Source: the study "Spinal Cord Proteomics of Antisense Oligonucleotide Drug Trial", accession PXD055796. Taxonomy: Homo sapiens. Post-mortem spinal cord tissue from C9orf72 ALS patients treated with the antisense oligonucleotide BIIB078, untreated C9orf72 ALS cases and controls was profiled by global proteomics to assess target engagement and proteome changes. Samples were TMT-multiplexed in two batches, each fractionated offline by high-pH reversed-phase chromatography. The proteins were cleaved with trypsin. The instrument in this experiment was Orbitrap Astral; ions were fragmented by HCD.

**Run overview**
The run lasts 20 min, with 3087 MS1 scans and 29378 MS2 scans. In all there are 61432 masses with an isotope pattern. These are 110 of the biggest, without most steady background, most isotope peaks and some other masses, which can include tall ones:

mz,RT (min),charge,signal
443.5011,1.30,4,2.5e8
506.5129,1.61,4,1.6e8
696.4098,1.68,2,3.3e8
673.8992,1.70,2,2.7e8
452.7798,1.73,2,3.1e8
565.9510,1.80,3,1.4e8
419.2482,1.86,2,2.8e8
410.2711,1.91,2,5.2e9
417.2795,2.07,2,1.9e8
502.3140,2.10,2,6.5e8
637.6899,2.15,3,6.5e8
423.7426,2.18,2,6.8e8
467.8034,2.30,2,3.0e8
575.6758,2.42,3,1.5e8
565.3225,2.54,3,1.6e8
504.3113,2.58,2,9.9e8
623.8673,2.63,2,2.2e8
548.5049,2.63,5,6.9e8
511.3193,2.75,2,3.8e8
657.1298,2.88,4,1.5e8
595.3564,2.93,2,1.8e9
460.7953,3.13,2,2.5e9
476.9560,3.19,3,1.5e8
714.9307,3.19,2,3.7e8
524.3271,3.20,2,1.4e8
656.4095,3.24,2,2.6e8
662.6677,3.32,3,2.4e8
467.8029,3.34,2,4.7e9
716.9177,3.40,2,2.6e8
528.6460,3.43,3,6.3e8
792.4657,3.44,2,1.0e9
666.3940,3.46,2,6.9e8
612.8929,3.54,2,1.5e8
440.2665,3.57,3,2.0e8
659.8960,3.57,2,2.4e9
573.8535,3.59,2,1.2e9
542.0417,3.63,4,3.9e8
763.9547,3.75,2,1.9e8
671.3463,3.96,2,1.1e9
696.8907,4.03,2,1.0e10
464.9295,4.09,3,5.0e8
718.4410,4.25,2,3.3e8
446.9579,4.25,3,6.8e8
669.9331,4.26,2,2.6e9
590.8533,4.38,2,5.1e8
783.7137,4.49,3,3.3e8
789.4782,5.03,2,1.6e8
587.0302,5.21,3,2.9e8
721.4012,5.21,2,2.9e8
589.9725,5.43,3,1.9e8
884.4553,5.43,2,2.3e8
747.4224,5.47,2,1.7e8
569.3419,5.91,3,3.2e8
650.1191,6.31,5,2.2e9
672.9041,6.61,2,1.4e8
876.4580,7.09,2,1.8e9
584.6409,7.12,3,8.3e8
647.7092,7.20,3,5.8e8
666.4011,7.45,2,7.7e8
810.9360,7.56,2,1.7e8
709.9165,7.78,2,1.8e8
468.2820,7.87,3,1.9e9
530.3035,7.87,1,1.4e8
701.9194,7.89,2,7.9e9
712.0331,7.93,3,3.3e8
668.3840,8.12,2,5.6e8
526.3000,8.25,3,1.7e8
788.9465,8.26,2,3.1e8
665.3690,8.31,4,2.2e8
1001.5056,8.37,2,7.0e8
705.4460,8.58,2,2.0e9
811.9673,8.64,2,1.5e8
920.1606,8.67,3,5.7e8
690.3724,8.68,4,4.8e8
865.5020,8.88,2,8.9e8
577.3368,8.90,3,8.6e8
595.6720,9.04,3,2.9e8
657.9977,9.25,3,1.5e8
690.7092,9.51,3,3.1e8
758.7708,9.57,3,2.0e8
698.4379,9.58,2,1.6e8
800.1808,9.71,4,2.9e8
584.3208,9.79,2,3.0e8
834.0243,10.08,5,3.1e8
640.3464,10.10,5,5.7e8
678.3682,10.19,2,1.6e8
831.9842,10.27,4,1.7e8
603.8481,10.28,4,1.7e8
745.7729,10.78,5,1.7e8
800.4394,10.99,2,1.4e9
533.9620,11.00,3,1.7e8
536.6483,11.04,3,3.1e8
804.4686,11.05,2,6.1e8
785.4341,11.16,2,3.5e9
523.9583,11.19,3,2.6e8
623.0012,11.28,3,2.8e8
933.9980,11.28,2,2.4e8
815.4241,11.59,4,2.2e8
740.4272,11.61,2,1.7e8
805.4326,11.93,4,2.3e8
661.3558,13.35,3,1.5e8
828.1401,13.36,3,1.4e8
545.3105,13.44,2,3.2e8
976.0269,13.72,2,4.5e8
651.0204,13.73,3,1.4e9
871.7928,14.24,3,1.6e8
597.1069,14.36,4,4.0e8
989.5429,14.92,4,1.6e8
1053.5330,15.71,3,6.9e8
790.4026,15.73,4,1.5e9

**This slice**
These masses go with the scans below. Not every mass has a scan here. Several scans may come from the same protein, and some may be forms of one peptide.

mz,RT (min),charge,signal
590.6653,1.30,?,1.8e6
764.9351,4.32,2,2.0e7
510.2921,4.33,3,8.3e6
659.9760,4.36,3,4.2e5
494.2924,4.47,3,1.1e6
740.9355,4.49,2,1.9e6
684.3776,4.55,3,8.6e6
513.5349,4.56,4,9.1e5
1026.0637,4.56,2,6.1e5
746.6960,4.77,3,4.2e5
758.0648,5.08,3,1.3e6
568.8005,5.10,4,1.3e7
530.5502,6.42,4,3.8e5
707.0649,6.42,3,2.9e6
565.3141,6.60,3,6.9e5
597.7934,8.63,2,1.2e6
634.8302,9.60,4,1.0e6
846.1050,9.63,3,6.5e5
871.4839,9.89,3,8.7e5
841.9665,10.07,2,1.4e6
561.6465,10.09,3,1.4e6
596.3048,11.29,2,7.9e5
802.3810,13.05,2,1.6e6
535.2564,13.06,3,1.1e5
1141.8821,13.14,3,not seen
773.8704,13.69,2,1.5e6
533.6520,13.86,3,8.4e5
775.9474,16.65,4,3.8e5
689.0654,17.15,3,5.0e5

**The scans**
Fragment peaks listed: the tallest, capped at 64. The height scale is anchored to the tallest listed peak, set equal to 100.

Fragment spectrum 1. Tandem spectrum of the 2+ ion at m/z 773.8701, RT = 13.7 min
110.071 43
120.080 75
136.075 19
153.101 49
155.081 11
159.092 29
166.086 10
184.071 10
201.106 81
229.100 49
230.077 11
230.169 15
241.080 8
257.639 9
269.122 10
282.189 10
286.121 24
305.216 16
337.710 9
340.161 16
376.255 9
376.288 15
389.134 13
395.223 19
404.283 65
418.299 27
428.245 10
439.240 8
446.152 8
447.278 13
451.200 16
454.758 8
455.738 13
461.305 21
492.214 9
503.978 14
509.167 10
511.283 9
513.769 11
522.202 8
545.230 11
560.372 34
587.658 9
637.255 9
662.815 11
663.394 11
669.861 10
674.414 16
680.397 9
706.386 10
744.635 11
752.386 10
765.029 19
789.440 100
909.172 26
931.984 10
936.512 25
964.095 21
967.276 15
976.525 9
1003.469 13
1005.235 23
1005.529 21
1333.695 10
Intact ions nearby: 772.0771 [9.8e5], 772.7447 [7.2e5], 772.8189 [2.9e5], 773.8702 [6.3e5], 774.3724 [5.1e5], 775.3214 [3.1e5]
Labelled peaks: 166.086 -> y_1, 451.200 -> y_4, 404.283 -> b_1, 461.305 -> b_2, 560.372 -> b_3, 674.414 -> b_4, 789.440 -> b_5, 936.512 -> b_6, 376.288 -> a_1, 286.121 -> internal-PMG, 446.152 -> internal-C(+57.02)PMG, 120.080 -> F immonium, 305.216 -> whole tag
Proposed peptides:
  (+304.21)-VGVNDFC(+57.02)PMGF, 0.99
From: Biglycan (BGN, P21810)

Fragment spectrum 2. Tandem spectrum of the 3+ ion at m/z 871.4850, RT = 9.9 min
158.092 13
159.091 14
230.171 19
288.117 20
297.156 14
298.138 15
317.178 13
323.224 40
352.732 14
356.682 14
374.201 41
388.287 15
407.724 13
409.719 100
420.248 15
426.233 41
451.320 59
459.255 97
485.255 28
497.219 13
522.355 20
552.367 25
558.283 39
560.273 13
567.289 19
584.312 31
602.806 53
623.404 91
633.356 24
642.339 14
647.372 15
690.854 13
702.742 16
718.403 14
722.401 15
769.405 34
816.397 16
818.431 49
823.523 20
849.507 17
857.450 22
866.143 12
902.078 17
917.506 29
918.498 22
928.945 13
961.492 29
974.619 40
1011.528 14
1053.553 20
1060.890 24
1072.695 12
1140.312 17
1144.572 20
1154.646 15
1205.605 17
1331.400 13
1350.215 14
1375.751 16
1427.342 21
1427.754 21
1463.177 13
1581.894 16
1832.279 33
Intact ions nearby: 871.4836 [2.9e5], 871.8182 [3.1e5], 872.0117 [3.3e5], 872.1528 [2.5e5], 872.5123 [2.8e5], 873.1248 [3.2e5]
Labelled peaks: 451.320 -> y_1, 552.367 -> y_2, 623.404 -> y_3, 823.523 -> y_5, 633.356 -> b_3, 818.431 -> b_5, 917.506 -> b_6, 352.732 -> y_4-H2O²⁺
Proposed peptides:
  (+304.21)-EQANAVSEAVVSSVNTVATK(+304.21), 0.90
From: Gamma-synuclein (SNCG, O76070)

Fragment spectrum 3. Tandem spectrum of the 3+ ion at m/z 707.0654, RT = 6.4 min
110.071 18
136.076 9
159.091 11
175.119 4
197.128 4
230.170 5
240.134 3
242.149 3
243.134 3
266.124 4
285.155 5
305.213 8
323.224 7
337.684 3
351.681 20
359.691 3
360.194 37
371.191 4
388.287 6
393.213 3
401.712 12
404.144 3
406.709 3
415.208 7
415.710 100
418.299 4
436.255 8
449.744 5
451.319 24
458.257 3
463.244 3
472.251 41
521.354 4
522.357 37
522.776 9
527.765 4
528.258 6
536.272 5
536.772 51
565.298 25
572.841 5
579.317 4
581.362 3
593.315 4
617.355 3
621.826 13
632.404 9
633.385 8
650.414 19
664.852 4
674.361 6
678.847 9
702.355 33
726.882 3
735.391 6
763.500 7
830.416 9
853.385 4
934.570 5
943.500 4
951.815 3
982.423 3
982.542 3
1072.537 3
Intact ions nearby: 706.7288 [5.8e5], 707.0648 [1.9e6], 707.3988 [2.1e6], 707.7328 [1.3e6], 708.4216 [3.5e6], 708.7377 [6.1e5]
Labelled peaks: 451.319 -> y_1, 522.357 -> y_2, 650.414 -> y_3, 763.500 -> y_4, 934.570 -> y_6, 436.255 -> b_1, 565.298 -> b_2, 702.355 -> b_3, 351.681 -> b_3²⁺, 830.416 -> b_4, 415.710 -> b_4²⁺, 943.500 -> b_5, 472.251 -> b_5²⁺, 1072.537 -> b_6, 536.772 -> b_6²⁺, 593.315 -> b_7²⁺, 621.826 -> b_8²⁺, 678.847 -> b_9²⁺, 735.391 -> b_10²⁺, 632.404 -> y_3-H2O, 633.385 -> y_3-NH3, 406.709 -> b_4-H2O²⁺, 463.244 -> b_5-H2O²⁺, 527.765 -> b_6-H2O²⁺, 528.258 -> b_6-NH3²⁺, 726.882 -> b_10-NH3²⁺, 674.361 -> a_3, 242.149 -> internal-QL, 243.134 -> internal-LE, 266.124 -> internal-HQ, 285.155 -> internal-LGN, 371.191 -> internal-QLE, 110.071 -> H immonium, 305.213 -> whole tag
Proposed peptides:
  (+304.21)-MEHQLELGNLQAK(+304.21), 0.99
From: CAP-Gly domain-containing linker protein 2 (CLIP2, Q9UDT6)

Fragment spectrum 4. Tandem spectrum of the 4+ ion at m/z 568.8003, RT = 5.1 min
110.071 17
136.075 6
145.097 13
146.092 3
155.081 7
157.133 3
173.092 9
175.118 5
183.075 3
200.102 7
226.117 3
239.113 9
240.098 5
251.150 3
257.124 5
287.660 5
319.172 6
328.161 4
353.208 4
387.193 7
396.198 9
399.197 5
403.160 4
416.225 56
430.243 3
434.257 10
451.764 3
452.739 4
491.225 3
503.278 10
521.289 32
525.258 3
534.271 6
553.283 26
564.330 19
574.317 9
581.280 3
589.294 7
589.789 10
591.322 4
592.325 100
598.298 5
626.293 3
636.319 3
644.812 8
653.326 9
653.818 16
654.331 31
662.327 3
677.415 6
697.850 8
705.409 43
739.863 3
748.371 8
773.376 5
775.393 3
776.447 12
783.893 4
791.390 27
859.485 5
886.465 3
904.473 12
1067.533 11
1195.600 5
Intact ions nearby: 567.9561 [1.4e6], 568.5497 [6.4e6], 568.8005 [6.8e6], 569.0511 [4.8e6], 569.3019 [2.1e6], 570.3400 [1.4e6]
Labelled peaks: 175.118 -> y_1, 319.172 -> y_3, 416.225 -> y_4, 553.283 -> y_5, 654.331 -> y_6, 791.390 -> y_7, 396.198 -> y_7²⁺, 904.473 -> y_8, 452.739 -> y_8²⁺, 1067.533 -> y_9, 534.271 -> y_9²⁺, 1195.600 -> y_10, 598.298 -> y_10²⁺, 662.327 -> y_11²⁺, 697.850 -> y_12²⁺, 748.371 -> y_13²⁺, 783.893 -> y_14²⁺, 434.257 -> b_1, 521.289 -> b_2, 592.325 -> b_3, 705.409 -> b_4, 776.447 -> b_5, 200.102 -> y_4-NH3²⁺, 636.319 -> y_6-H2O, 773.376 -> y_7-H2O, 387.193 -> y_7-H2O²⁺, 886.465 -> y_8-H2O, 589.294 -> y_10-H2O²⁺, 589.789 -> y_10-NH3²⁺, 653.326 -> y_11-H2O²⁺, 653.818 -> y_11-NH3²⁺, 739.863 -> y_13-NH3²⁺, 503.278 -> b_2-H2O, 574.317 -> b_3-H2O, 859.485 -> b_6-H2O, 564.330 -> a_3, 677.415 -> a_4, 145.097 -> internal-AT-CO, 155.081 -> internal-AT-H2O, 173.092 -> internal-AT, 239.113 -> internal-HT, 251.150 -> internal-LH, 257.124 -> internal-QQ, 328.161 -> internal-AQQ, 491.225 -> internal-AQQY, 110.071 -> H immonium, 136.075 -> Y immonium
Proposed peptides:
  (+304.21)-ESALATAQQYLHTHPSGR with an M+1 precursor, 0.99
From: Advillin (AVIL, O75366)

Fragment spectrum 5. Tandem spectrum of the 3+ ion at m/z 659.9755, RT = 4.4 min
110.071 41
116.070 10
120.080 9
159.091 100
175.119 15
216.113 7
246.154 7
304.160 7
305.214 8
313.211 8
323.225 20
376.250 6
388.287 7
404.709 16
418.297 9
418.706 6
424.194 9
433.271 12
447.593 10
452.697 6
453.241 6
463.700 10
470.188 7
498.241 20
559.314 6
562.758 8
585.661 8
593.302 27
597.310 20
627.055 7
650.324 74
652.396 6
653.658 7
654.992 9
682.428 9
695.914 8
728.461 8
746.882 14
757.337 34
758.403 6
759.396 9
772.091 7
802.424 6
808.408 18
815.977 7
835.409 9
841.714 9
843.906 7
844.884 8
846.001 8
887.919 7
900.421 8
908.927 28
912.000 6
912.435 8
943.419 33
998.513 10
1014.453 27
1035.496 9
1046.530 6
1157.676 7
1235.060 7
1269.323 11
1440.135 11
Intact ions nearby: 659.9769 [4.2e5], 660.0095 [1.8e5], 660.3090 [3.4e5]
Labelled peaks: 175.119 -> y_1, 304.160 -> y_2, 498.241 -> y_4, 597.310 -> y_5, 757.337 -> y_6, 943.419 -> y_7, 1014.453 -> y_8, 376.250 -> b_1, 433.271 -> b_2, 593.302 -> b_3, 650.324 -> b_4, 1035.496 -> b_7, 424.194 -> y_3-NH3, 463.700 -> y_7-NH3²⁺, 562.758 -> y_9-H2O²⁺, 110.071 -> H immonium, 159.091 -> W immonium, 305.214 -> whole tag
Proposed peptides:
  (+304.21)-AGC(+57.02)GWQAWC(+57.02)VGHER, 0.99
From: Multiple epidermal growth factor-like domains protein 6 (MEGF6, O75095)

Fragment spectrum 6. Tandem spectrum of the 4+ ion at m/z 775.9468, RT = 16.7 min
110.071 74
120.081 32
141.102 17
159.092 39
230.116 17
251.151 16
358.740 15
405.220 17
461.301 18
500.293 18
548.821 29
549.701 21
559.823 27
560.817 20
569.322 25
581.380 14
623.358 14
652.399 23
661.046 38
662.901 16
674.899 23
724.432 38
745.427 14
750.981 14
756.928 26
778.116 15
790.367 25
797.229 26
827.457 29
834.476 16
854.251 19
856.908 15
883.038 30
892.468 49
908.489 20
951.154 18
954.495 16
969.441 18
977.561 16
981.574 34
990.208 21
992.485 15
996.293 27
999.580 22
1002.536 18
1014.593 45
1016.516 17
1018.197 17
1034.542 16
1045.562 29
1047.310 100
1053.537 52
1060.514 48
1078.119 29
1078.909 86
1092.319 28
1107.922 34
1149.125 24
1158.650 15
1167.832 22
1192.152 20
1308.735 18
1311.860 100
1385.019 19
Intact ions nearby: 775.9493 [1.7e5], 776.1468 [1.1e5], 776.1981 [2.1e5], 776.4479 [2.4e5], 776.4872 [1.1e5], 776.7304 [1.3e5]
Labelled peaks: 745.427 -> y_3, 908.489 -> y_4, 1045.562 -> y_5, 1158.650 -> y_6, 827.457 -> y_10²⁺, 652.399 -> b_3, 999.580 -> b_6, 674.899 -> b_9²⁺, 724.432 -> b_10²⁺, 981.574 -> b_6-H2O, 559.823 -> b_7-H2O²⁺, 110.071 -> H immonium, 120.081 -> F immonium, 159.092 -> W immonium
Proposed peptides:
  (+304.21)-SIFVFTHVLVPVWIIHYYMK(+304.21), 0.90
From: NADH dehydrogenase [ubiquinone] 1 beta subcomplex subunit 6 (NDUFB6, O95139)

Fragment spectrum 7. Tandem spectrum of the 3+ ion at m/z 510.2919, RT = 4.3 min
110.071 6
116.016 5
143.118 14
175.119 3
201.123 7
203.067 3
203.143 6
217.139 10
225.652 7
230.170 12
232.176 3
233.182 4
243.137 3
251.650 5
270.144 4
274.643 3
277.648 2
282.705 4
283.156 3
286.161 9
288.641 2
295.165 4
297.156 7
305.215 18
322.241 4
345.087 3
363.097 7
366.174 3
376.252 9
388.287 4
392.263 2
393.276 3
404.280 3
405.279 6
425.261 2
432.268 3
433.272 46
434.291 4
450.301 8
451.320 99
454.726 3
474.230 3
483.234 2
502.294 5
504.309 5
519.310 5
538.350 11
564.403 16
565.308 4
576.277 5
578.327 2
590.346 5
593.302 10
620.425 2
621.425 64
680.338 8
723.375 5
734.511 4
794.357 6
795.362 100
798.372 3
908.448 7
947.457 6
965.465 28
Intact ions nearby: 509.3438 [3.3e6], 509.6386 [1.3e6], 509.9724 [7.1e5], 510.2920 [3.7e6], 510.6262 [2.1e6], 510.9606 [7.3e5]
Labelled peaks: 451.320 -> y_1, 564.403 -> y_2, 282.705 -> y_2²⁺, 621.425 -> y_3, 734.511 -> y_4, 433.272 -> b_1, 593.302 -> b_2, 680.338 -> b_3, 795.362 -> b_4, 908.448 -> b_5, 965.465 -> b_6, 434.291 -> y_1-NH3, 576.277 -> b_2-NH3, 947.457 -> b_6-H2O, 405.279 -> a_1, 565.308 -> a_2, 203.067 -> internal-SD, 345.087 -> internal-C(+57.02)SD-H2O, 363.097 -> internal-C(+57.02)SD, 305.215 -> whole tag
Proposed peptides:
  (+304.21)-QC(+57.02)SDLGLK(+304.21), 0.99
From: Biglycan (BGN, P21810)

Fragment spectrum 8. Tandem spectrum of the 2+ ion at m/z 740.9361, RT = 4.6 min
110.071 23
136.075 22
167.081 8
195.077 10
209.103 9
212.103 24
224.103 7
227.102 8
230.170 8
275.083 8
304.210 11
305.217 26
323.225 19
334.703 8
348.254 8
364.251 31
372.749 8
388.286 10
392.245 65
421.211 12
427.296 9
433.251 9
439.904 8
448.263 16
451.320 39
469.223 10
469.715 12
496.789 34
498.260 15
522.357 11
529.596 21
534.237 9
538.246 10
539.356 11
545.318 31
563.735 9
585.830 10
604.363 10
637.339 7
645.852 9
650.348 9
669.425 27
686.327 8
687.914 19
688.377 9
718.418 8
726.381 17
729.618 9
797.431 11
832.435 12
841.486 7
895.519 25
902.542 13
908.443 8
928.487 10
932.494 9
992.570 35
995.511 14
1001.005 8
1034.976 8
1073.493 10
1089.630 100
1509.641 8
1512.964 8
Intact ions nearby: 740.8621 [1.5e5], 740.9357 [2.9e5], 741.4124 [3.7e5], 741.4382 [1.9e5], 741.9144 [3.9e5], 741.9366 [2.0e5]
Labelled peaks: 451.320 -> y_1, 522.357 -> y_2, 669.425 -> y_3, 895.519 -> y_5, 448.263 -> y_5²⁺, 992.570 -> y_6, 496.789 -> y_6²⁺, 1089.630 -> y_7, 545.318 -> y_7²⁺, 392.245 -> b_1, 364.251 -> a_1, 227.102 -> internal-PE, 421.211 -> internal-PPPE
Proposed peptides:
  (+304.21)-SPPPEFAK(+304.21), 0.98
From: Importin subunit alpha-5 (KPNA1, P52294)

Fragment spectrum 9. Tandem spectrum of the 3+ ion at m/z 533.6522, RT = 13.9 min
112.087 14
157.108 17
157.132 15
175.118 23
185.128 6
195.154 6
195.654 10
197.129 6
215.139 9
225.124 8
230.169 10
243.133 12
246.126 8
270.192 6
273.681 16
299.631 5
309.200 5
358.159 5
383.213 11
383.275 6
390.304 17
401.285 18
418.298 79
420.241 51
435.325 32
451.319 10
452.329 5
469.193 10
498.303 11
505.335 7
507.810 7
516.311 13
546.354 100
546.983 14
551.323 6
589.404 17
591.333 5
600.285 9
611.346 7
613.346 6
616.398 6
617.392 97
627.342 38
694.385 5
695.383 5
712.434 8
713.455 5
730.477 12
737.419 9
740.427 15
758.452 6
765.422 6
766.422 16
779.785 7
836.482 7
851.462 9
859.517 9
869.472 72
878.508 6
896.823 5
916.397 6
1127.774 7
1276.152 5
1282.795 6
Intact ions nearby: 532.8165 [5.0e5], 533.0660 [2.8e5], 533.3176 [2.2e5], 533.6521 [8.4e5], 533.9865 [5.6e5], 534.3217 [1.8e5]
Labelled peaks: 175.118 -> y_1, 401.285 -> y_3, 516.311 -> y_4, 627.342 -> y_5, 740.427 -> y_6, 869.472 -> y_7, 591.333 -> y_10²⁺, 418.298 -> b_1, 546.354 -> b_2, 617.392 -> b_3, 730.477 -> b_4, 859.517 -> b_5, 157.108 -> y_1-H2O, 270.192 -> y_2-H2O, 383.275 -> y_3-H2O, 498.303 -> y_4-H2O, 851.462 -> y_7-H2O, 713.455 -> b_4-NH3, 390.304 -> a_1, 157.132 -> internal-AI-CO, 185.128 -> internal-AI, 197.129 -> internal-LE(-18.01)-CO, 215.139 -> internal-IE-CO, 225.124 -> internal-LE(-18.01), 243.133 -> internal-IE, 469.193 -> internal-ELE(-18.01)D, 112.087 -> R-NH3 immonium
Proposed peptides:
  (+304.21)-IQAIELE(-18.01)DLLR, 0.70
  (+304.21)-IQAIELED(-18.01)LLR, 0.20
Too few site-determining ions to place the modification firmly.
From: Biglycan (BGN, P21810)

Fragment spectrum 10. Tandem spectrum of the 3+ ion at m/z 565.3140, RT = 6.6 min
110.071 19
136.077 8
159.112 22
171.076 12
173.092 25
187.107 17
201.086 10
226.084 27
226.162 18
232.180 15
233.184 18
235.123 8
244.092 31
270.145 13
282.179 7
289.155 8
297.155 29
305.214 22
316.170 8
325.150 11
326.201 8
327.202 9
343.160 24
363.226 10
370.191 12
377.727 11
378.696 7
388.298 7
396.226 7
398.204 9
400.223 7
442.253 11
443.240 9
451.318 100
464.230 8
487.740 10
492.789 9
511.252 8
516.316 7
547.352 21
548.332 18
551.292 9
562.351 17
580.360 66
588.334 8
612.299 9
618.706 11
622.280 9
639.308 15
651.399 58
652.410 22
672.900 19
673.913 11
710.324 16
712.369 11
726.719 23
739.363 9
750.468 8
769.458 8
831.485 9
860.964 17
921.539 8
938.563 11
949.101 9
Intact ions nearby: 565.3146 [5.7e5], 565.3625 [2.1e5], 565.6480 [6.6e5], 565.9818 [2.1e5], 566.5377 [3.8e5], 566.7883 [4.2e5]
Labelled peaks: 451.318 -> y_1, 226.162 -> y_1²⁺, 580.360 -> y_2, 651.399 -> y_3, 326.201 -> y_3²⁺, 750.468 -> y_4, 244.092 -> b_2, 343.160 -> b_3, 562.351 -> y_2-H2O, 226.084 -> b_2-H2O, 325.150 -> b_3-H2O, 639.308 -> b_6-H2O, 739.363 -> b_7-NH3, 159.112 -> internal-SV-CO, 173.092 -> internal-AE-CO, 187.107 -> internal-SV, 201.086 -> internal-AE, 327.202 -> internal-VVQ, 305.214 -> whole tag
Proposed peptides:
  ENVVQSVTSVAEK(+304.21), 0.99
From: Gamma-synuclein (SNCG, O76070)

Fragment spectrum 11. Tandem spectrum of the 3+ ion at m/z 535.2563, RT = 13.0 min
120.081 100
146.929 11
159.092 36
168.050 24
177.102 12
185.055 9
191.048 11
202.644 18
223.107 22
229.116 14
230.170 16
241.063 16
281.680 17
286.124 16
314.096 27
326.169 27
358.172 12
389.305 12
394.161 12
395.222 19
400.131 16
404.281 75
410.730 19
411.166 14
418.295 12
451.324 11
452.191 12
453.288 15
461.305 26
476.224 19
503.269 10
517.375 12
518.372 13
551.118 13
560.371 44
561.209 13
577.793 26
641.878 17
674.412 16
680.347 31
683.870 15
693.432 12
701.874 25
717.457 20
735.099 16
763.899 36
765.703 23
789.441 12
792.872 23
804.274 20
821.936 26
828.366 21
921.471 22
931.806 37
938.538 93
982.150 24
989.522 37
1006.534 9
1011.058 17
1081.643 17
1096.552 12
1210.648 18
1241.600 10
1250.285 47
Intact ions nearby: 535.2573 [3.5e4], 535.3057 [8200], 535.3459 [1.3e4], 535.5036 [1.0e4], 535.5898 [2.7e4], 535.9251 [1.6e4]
Against scan 1, the neutral mass is about 57.02 Da heavier. Recurring here: that scan's b_1, b_2, b_3, b_4 and b_5. Moved by the same mass: that scan's y_1 to 223.107 (y_2 here).
Labelled peaks: 223.107 -> y_2, 411.166 -> y_4, 404.281 -> b_1, 461.305 -> b_2, 560.371 -> b_3, 674.412 -> b_4, 789.441 -> b_5, 120.081 -> F immonium
Proposed peptides:
  (+304.21)-VGVNDFC(+57.02)PMGFG, 0.99
From: Biglycan (BGN, P21810)

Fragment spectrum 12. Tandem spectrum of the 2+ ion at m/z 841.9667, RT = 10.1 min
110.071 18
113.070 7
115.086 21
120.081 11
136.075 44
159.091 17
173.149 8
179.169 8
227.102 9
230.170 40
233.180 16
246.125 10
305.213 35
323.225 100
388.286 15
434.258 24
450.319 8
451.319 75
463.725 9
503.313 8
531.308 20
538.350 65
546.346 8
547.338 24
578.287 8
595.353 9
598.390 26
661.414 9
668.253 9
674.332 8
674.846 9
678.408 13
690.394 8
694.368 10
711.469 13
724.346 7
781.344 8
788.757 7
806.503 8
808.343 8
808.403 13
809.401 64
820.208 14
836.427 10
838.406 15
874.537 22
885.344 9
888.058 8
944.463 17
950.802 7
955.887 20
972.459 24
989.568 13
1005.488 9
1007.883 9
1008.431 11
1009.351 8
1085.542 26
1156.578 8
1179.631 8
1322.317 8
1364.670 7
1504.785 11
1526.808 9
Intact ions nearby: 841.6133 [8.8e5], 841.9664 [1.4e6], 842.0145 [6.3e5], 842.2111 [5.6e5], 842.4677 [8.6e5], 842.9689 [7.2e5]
Labelled peaks: 451.319 -> y_1, 598.390 -> y_2, 711.469 -> y_3, 874.537 -> y_4, 989.568 -> y_5, 531.308 -> b_2, 694.368 -> b_3, 809.401 -> b_4, 972.459 -> b_5, 1085.542 -> b_6, 503.313 -> a_2, 944.463 -> a_5, 120.081 -> F immonium, 136.075 -> Y immonium, 305.213 -> whole tag
Proposed peptides:
  (+304.21)-PEYDYLFK(+304.21), 0.99
From: Ras-related protein Rab-1B (RAB1B, Q9H0U4) (or a close relative)

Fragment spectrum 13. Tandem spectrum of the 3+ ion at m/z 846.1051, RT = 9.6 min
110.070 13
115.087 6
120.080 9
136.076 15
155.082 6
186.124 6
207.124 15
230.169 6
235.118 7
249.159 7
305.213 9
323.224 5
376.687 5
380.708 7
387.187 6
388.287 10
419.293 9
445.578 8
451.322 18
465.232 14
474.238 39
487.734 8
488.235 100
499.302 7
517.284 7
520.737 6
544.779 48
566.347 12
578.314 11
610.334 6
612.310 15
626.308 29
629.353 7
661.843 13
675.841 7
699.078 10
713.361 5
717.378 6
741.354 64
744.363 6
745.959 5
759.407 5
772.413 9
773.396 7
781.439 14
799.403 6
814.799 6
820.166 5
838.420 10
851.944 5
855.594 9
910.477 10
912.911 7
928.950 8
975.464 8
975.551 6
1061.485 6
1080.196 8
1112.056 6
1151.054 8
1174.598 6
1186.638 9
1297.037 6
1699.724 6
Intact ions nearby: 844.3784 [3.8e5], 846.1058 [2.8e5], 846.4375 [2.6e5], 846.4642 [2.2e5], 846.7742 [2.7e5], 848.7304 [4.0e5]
Labelled peaks: 451.322 -> y_1, 566.347 -> y_2, 781.439 -> y_4, 910.477 -> y_5, 1186.638 -> y_7, 612.310 -> b_2, 741.354 -> b_3, 975.464 -> b_5, 488.235 -> b_5²⁺, 544.779 -> b_6²⁺, 626.308 -> b_7²⁺, 675.841 -> b_8²⁺, 772.413 -> y_10-H2O²⁺, 713.361 -> a_3, 207.124 -> internal-PH-CO, 235.118 -> internal-PH, 610.334 -> internal-PHLYV, 773.396 -> internal-PHLYVY, 110.070 -> H immonium, 120.080 -> F immonium, 136.076 -> Y immonium, 305.213 -> whole tag
Proposed peptides:
  (+304.21)-C(+57.02)FEPHLYVYIESQDK(+304.21), 0.99
From: Vacuolar protein sorting-associated protein 53 homolog (VPS53, Q5VIR6)

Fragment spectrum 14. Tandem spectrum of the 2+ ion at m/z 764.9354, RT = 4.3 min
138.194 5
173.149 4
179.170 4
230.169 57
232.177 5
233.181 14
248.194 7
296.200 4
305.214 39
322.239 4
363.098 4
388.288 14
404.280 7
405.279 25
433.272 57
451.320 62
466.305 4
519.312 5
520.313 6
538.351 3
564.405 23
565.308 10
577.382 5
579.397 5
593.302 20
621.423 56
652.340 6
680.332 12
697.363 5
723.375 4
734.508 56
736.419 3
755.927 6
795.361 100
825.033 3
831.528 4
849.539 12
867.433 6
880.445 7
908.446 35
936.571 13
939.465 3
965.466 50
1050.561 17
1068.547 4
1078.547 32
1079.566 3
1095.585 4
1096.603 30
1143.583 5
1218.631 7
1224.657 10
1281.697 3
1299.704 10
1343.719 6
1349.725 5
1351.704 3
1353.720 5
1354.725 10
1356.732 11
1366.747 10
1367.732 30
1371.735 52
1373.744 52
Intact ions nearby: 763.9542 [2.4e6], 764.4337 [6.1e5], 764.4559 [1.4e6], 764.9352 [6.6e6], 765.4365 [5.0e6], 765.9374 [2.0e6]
The same neutral mass as scan 7, at another charge and at about the same time. The peaks in common include scan 7's b_3, b_4, b_5, b_6, y_1, y_2, y_3 and y_4.
Labelled peaks: 451.320 -> y_1, 564.405 -> y_2, 621.423 -> y_3, 734.508 -> y_4, 849.539 -> y_5, 936.571 -> y_6, 1096.603 -> y_7, 433.272 -> b_1, 593.302 -> b_2, 680.332 -> b_3, 795.361 -> b_4, 908.446 -> b_5, 965.466 -> b_6, 1078.547 -> b_7, 831.528 -> y_5-H2O, 1079.566 -> y_7-NH3, 405.279 -> a_1, 565.308 -> a_2, 652.340 -> a_3, 880.445 -> a_5, 1050.561 -> a_7, 755.927 -> p-H2O²⁺, 363.098 -> internal-C(+57.02)SD, 305.214 -> whole tag
Proposed peptides:
  (+304.21)-QC(+57.02)SDLGLK(+304.21), 0.99
From: Biglycan (BGN, P21810)

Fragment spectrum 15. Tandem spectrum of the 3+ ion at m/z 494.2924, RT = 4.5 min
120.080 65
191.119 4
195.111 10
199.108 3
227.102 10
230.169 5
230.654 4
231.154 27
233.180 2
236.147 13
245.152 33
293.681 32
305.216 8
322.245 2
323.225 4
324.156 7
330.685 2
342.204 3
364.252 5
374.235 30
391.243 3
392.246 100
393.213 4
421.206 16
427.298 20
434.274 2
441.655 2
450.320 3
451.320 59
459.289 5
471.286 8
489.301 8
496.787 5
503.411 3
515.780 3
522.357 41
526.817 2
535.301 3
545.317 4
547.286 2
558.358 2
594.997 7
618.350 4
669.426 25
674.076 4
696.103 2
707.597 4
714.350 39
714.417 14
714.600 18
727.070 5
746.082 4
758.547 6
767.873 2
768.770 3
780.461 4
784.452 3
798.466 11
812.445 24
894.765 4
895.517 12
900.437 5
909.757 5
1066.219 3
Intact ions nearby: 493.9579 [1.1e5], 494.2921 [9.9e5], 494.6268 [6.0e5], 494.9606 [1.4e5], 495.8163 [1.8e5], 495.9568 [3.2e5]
Same neutral mass as scan 8, at another charge and at about the same time. Recurring here: that scan's b_1, y_1, y_2, y_3, y_5, y_6²⁺ and y_7²⁺.
Labelled peaks: 451.320 -> y_1, 522.357 -> y_2, 669.426 -> y_3, 798.466 -> y_4, 895.517 -> y_5, 496.787 -> y_6²⁺, 545.317 -> y_7²⁺, 392.246 -> b_1, 489.301 -> b_2, 812.445 -> b_5, 780.461 -> y_4-H2O, 471.286 -> b_2-H2O, 364.252 -> a_1, 558.358 -> a_3, 784.452 -> a_5, 195.111 -> internal-PP, 199.108 -> internal-PE-CO, 227.102 -> internal-PE, 324.156 -> internal-PPE, 421.206 -> internal-PPPE, 120.080 -> F immonium, 305.216 -> whole tag
Proposed peptides:
  (+304.21)-SPPPEFAK(+304.21), 0.99
From: Importin subunit alpha-5 (KPNA1, P52294)

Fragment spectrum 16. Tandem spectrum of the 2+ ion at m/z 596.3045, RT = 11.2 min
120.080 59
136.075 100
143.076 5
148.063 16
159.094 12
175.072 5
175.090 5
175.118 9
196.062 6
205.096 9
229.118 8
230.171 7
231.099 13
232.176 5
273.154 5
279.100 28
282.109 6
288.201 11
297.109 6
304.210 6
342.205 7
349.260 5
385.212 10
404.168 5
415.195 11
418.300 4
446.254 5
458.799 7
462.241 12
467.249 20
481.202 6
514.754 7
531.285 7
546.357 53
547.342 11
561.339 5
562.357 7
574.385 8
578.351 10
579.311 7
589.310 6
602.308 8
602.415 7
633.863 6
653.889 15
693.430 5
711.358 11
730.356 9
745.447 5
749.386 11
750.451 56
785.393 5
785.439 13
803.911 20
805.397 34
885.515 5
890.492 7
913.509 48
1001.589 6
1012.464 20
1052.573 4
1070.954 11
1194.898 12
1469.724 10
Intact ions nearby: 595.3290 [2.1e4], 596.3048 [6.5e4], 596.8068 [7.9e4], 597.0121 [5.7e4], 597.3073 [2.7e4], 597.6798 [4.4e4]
Labelled peaks: nothing assigned
Proposed peptides: unassigned

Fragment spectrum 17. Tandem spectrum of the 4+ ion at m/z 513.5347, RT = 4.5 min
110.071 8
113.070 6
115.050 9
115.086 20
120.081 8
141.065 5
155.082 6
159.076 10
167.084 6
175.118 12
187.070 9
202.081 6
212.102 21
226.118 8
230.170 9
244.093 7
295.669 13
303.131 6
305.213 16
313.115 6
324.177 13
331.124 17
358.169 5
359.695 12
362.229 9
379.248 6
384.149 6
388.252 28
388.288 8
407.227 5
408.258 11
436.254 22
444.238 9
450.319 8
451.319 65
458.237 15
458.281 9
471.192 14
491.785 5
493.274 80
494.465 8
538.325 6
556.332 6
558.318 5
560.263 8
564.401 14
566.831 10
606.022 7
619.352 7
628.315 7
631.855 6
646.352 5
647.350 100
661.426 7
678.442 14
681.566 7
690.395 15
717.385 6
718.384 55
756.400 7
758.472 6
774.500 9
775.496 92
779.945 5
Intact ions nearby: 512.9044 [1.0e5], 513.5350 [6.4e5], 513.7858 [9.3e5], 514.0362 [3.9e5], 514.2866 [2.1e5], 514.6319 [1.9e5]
Labelled peaks: 451.319 -> y_1, 564.401 -> y_2, 678.442 -> y_3, 775.496 -> y_4, 388.252 -> y_4²⁺, 631.855 -> y_9²⁺, 436.254 -> b_1, 493.274 -> b_2, 647.350 -> b_4, 718.384 -> b_5, 758.472 -> y_4-NH3, 458.281 -> y_5-NH3²⁺, 408.258 -> a_1, 619.352 -> a_4, 690.395 -> a_5, 115.050 -> internal-GG, 141.065 -> internal-AS-H2O, 155.082 -> internal-GP, 159.076 -> internal-AS, 187.070 -> internal-GE, 202.081 -> internal-SGG, 212.102 -> internal-PN, 226.118 -> internal-PGA, 244.093 -> internal-GGE, 331.124 -> internal-SGGE, 305.213 -> whole tag
Proposed peptides:
  (+304.21)-MGPGAASGGER(+0.98)PNLK(+304.21), 0.90
From: Ras-related protein Rab-1B (RAB1B, Q9H0U4) (or a close relative)

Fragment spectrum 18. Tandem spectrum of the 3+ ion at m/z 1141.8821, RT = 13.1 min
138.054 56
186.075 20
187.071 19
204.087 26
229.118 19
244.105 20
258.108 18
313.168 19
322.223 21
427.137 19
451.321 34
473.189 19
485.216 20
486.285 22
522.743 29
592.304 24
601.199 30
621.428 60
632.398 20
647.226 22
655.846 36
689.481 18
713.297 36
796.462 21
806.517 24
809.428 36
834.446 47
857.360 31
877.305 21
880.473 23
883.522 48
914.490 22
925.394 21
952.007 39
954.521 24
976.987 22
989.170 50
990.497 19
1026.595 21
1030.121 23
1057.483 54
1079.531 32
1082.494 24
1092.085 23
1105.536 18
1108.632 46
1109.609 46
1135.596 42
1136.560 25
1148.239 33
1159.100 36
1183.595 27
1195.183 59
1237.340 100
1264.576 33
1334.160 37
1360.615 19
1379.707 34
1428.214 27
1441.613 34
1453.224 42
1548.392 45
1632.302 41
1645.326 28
Labelled peaks: 451.321 -> y_1, 621.428 -> y_3, 883.522 -> y_5, 1108.632 -> y_8, 1082.494 -> b_6, 1441.613 -> b_10
Proposed peptides:
  (+304.21)-NM(+15.99)NC(+57.02)IEMGGNPLENSGFEPGAFDGLK(+304.21) with an M+1 precursor, 0.85
From: Biglycan (BGN, P21810)

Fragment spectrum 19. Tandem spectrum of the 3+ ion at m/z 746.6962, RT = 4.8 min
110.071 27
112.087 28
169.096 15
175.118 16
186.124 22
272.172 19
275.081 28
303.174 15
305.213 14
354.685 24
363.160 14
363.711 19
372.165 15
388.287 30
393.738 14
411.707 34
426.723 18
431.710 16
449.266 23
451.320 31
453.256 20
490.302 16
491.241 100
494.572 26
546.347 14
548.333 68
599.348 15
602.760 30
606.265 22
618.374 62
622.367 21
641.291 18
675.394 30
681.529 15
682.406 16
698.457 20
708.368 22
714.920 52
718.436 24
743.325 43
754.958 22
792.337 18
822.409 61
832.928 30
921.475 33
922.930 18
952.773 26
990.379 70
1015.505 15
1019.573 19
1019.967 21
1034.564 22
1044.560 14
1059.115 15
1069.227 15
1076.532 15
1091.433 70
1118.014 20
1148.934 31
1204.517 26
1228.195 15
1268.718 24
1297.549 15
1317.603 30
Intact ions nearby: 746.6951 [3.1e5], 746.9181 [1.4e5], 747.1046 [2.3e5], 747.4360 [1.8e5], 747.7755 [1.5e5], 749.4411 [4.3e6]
Labelled peaks: 175.118 -> y_1, 491.241 -> y_4, 606.265 -> y_5, 743.325 -> y_6, 372.165 -> y_6²⁺, 990.379 -> y_8, 1091.433 -> y_9, 1204.517 -> y_10, 602.760 -> y_10²⁺, 1317.603 -> y_11, 449.266 -> b_2, 548.333 -> b_3, 708.368 -> b_4, 822.409 -> b_5, 921.475 -> b_6, 1034.564 -> b_7, 363.160 -> y_6-H2O²⁺, 275.081 -> internal-C(+57.02)N, 110.071 -> H immonium, 112.087 -> R-NH3 immonium, 305.213 -> whole tag
Proposed peptides:
  (+304.21)-GSVC(+57.02)NVLLTSC(+57.02)HDGVC(+57.02)R, 0.99
From: DmX-like protein 2 (DMXL2, Q8TDJ6)

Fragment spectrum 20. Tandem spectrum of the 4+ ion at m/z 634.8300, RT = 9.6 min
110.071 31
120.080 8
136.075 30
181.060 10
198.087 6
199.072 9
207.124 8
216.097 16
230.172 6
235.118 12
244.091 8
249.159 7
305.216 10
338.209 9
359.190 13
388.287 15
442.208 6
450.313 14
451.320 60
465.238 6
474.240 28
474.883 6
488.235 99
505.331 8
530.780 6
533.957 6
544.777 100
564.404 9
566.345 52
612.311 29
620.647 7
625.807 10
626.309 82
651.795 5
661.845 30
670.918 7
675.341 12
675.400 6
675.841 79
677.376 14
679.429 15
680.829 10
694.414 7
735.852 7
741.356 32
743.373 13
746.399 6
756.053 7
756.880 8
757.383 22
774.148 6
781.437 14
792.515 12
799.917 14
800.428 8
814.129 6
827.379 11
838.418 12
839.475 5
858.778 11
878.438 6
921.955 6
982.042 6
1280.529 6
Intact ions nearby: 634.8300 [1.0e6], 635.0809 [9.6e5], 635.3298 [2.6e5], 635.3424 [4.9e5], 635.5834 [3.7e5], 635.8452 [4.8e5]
Same neutral mass as scan 13, at another charge and at about the same time. The peaks in common include that scan's b_3, b_5²⁺, b_6²⁺, b_7²⁺, b_8²⁺, y_1, y_2 and y_4.
Labelled peaks: 451.320 -> y_1, 566.345 -> y_2, 781.437 -> y_4, 465.238 -> b_1, 612.311 -> b_2, 741.356 -> b_3, 838.418 -> b_4, 488.235 -> b_5²⁺, 544.777 -> b_6²⁺, 626.309 -> b_7²⁺, 675.841 -> b_8²⁺, 757.383 -> b_9²⁺, 878.438 -> b_11²⁺, 921.955 -> b_12²⁺, 677.376 -> y_3-NH3, 198.087 -> internal-SQ-H2O, 207.124 -> internal-PH-CO, 216.097 -> internal-SQ, 235.118 -> internal-PH, 244.091 -> internal-QD, 110.071 -> H immonium, 120.080 -> F immonium, 136.075 -> Y immonium, 305.216 -> whole tag
Proposed peptides:
  (+304.21)-C(+57.02)FEPHLYVYIESQDK(+304.21), 0.99
From: Vacuolar protein sorting-associated protein 53 homolog (VPS53, Q5VIR6)

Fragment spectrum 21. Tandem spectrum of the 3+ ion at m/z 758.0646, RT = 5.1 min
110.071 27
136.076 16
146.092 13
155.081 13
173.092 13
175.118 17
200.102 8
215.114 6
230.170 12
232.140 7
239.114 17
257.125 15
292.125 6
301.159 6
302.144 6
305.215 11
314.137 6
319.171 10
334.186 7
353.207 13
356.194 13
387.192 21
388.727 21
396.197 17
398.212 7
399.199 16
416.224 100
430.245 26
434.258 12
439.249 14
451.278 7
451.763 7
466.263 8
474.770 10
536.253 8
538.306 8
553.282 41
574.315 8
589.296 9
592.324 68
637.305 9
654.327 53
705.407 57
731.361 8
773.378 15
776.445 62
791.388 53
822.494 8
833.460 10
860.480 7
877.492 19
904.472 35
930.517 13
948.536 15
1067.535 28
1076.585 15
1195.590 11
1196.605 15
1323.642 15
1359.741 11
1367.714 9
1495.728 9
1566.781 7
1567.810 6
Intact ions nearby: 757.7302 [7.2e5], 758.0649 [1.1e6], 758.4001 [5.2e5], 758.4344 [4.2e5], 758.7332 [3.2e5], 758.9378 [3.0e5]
Labelled peaks: 175.118 -> y_1, 232.140 -> y_2, 319.171 -> y_3, 416.224 -> y_4, 553.282 -> y_5, 654.327 -> y_6, 791.388 -> y_7, 396.197 -> y_7²⁺, 904.472 -> y_8, 1067.535 -> y_9, 1195.590 -> y_10, 1323.642 -> y_11, 1495.728 -> y_13, 1566.781 -> y_14, 434.258 -> b_1, 592.324 -> b_3, 705.407 -> b_4, 776.445 -> b_5, 877.492 -> b_6, 948.536 -> b_7, 1076.585 -> b_8, 1367.714 -> b_10, 215.114 -> y_2-NH3, 301.159 -> y_3-H2O, 302.144 -> y_3-NH3, 398.212 -> y_4-H2O, 399.199 -> y_4-NH3, 200.102 -> y_4-NH3²⁺, 536.253 -> y_5-NH3, 637.305 -> y_6-NH3, 773.378 -> y_7-H2O, 387.192 -> y_7-H2O²⁺, 589.296 -> y_10-H2O²⁺, 574.315 -> b_3-H2O, 930.517 -> b_7-H2O, 155.081 -> internal-AT-H2O, 173.092 -> internal-AT, 239.114 -> internal-HT, 257.125 -> internal-QQ, 110.071 -> H immonium, 136.076 -> Y immonium, 305.215 -> whole tag
Proposed peptides:
  (+304.21)-ESALATAQQYLHTHPSGR with an M+1 precursor, 0.99
From: Advillin (AVIL, O75366)

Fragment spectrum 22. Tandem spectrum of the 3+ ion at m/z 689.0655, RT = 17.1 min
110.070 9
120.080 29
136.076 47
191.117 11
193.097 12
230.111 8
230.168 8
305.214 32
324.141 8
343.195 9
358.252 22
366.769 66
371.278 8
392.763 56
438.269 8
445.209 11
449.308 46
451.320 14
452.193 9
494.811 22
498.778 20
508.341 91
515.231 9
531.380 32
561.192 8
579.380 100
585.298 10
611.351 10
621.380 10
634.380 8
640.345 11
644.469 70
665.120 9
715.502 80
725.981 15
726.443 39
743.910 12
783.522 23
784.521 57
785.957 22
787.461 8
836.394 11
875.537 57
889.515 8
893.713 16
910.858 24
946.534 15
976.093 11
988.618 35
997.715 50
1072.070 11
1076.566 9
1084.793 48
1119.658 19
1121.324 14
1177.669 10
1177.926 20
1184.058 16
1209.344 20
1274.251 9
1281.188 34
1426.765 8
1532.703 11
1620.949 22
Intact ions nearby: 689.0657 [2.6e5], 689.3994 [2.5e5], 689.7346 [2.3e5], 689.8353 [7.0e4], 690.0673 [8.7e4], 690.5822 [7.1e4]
Labelled peaks: 451.320 -> y_1, 508.341 -> y_2, 579.380 -> y_3, 726.443 -> y_4, 889.515 -> y_5, 946.534 -> y_6, 531.380 -> b_2, 644.469 -> b_3, 715.502 -> b_4, 875.537 -> b_5, 988.618 -> b_6, 1119.658 -> b_7, 120.080 -> F immonium, 136.076 -> Y immonium, 305.214 -> whole tag
Proposed peptides:
  (+304.21)-LILAC(+57.02)IMGYFAGK(+304.21), 0.99
From: OCIA domain-containing protein 1 (OCIAD1, Q9NX40)

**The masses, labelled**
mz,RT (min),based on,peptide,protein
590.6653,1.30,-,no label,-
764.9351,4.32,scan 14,(+304.21)-QC(+57.02)SDLGLK(+304.21),BGN
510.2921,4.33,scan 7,(+304.21)-QC(+57.02)SDLGLK(+304.21),BGN
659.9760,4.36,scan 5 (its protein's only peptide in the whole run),(+304.21)-AGC(+57.02)GWQAWC(+57.02)VGHER,MEGF6 (rests on one peptide)
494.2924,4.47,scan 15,(+304.21)-SPPPEFAK(+304.21),KPNA1
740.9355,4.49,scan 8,(+304.21)-SPPPEFAK(+304.21),KPNA1
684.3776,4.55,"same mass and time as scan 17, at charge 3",(+304.21)-MGPGAASGGER(+0.98)PNLK(+304.21),RAB1B (or a close relative)
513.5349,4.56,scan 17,(+304.21)-MGPGAASGGER(+0.98)PNLK(+304.21),RAB1B (or a close relative)
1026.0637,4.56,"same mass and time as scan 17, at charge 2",(+304.21)-MGPGAASGGER(+0.98)PNLK(+304.21),RAB1B (or a close relative)
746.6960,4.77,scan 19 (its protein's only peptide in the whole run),(+304.21)-GSVC(+57.02)NVLLTSC(+57.02)HDGVC(+57.02)R,DMXL2 (rests on one peptide)
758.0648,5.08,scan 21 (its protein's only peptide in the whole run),(+304.21)-ESALATAQQYLHTHPSGR with an M+1 precursor,AVIL (rests on one peptide)
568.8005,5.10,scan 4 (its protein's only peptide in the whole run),(+304.21)-ESALATAQQYLHTHPSGR with an M+1 precursor,AVIL (rests on one peptide)
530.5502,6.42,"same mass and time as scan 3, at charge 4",(+304.21)-MEHQLELGNLQAK(+304.21),CLIP2
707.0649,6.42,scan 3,(+304.21)-MEHQLELGNLQAK(+304.21),CLIP2
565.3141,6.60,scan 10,ENVVQSVTSVAEK(+304.21),SNCG
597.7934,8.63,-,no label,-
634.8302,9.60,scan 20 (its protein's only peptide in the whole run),(+304.21)-C(+57.02)FEPHLYVYIESQDK(+304.21),VPS53 (rests on one peptide)
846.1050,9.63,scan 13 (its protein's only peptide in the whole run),(+304.21)-C(+57.02)FEPHLYVYIESQDK(+304.21),VPS53 (rests on one peptide)
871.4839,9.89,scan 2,(+304.21)-EQANAVSEAVVSSVNTVATK(+304.21),SNCG
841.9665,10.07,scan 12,(+304.21)-PEYDYLFK(+304.21),RAB1B (or a close relative)
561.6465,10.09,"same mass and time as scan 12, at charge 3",(+304.21)-PEYDYLFK(+304.21),RAB1B (or a close relative)
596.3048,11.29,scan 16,no label,-
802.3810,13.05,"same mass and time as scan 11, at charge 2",(+304.21)-VGVNDFC(+57.02)PMGFG,BGN
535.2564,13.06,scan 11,(+304.21)-VGVNDFC(+57.02)PMGFG,BGN
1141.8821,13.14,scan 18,(+304.21)-NM(+15.99)NC(+57.02)IEMGGNPLENSGFEPGAFDGLK(+304.21) with an M+1 precursor,BGN
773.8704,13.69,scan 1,(+304.21)-VGVNDFC(+57.02)PMGF,BGN
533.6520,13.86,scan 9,(+304.21)-IQAIELE(-18.01)DLLR (site uncertain),BGN
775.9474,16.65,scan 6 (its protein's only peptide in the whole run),(+304.21)-SIFVFTHVLVPVWIIHYYMK(+304.21),NDUFB6 (rests on one peptide)
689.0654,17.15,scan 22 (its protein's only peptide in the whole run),(+304.21)-LILAC(+57.02)IMGYFAGK(+304.21),OCIAD1 (rests on one peptide)

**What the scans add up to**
- Scans 1, 7, 9, 11, 14 and 18: 5 peptides of Biglycan (BGN, P21810). These scans cover residues 75-82, 184-209, 241-251 and 315-326 of its 368 residues.
- Scans 2 and 10: 2 peptides of Gamma-synuclein (SNCG, O76070). These scans cover residues 46-58 and 61-80 of its 127 residues.
- Scans 12 and 17: 2 peptides of Ras-related protein Rab-1B (RAB1B, Q9H0U4). These scans cover residues 3-10 and 173-187 of its 201 residues. Each could also come from a close relative.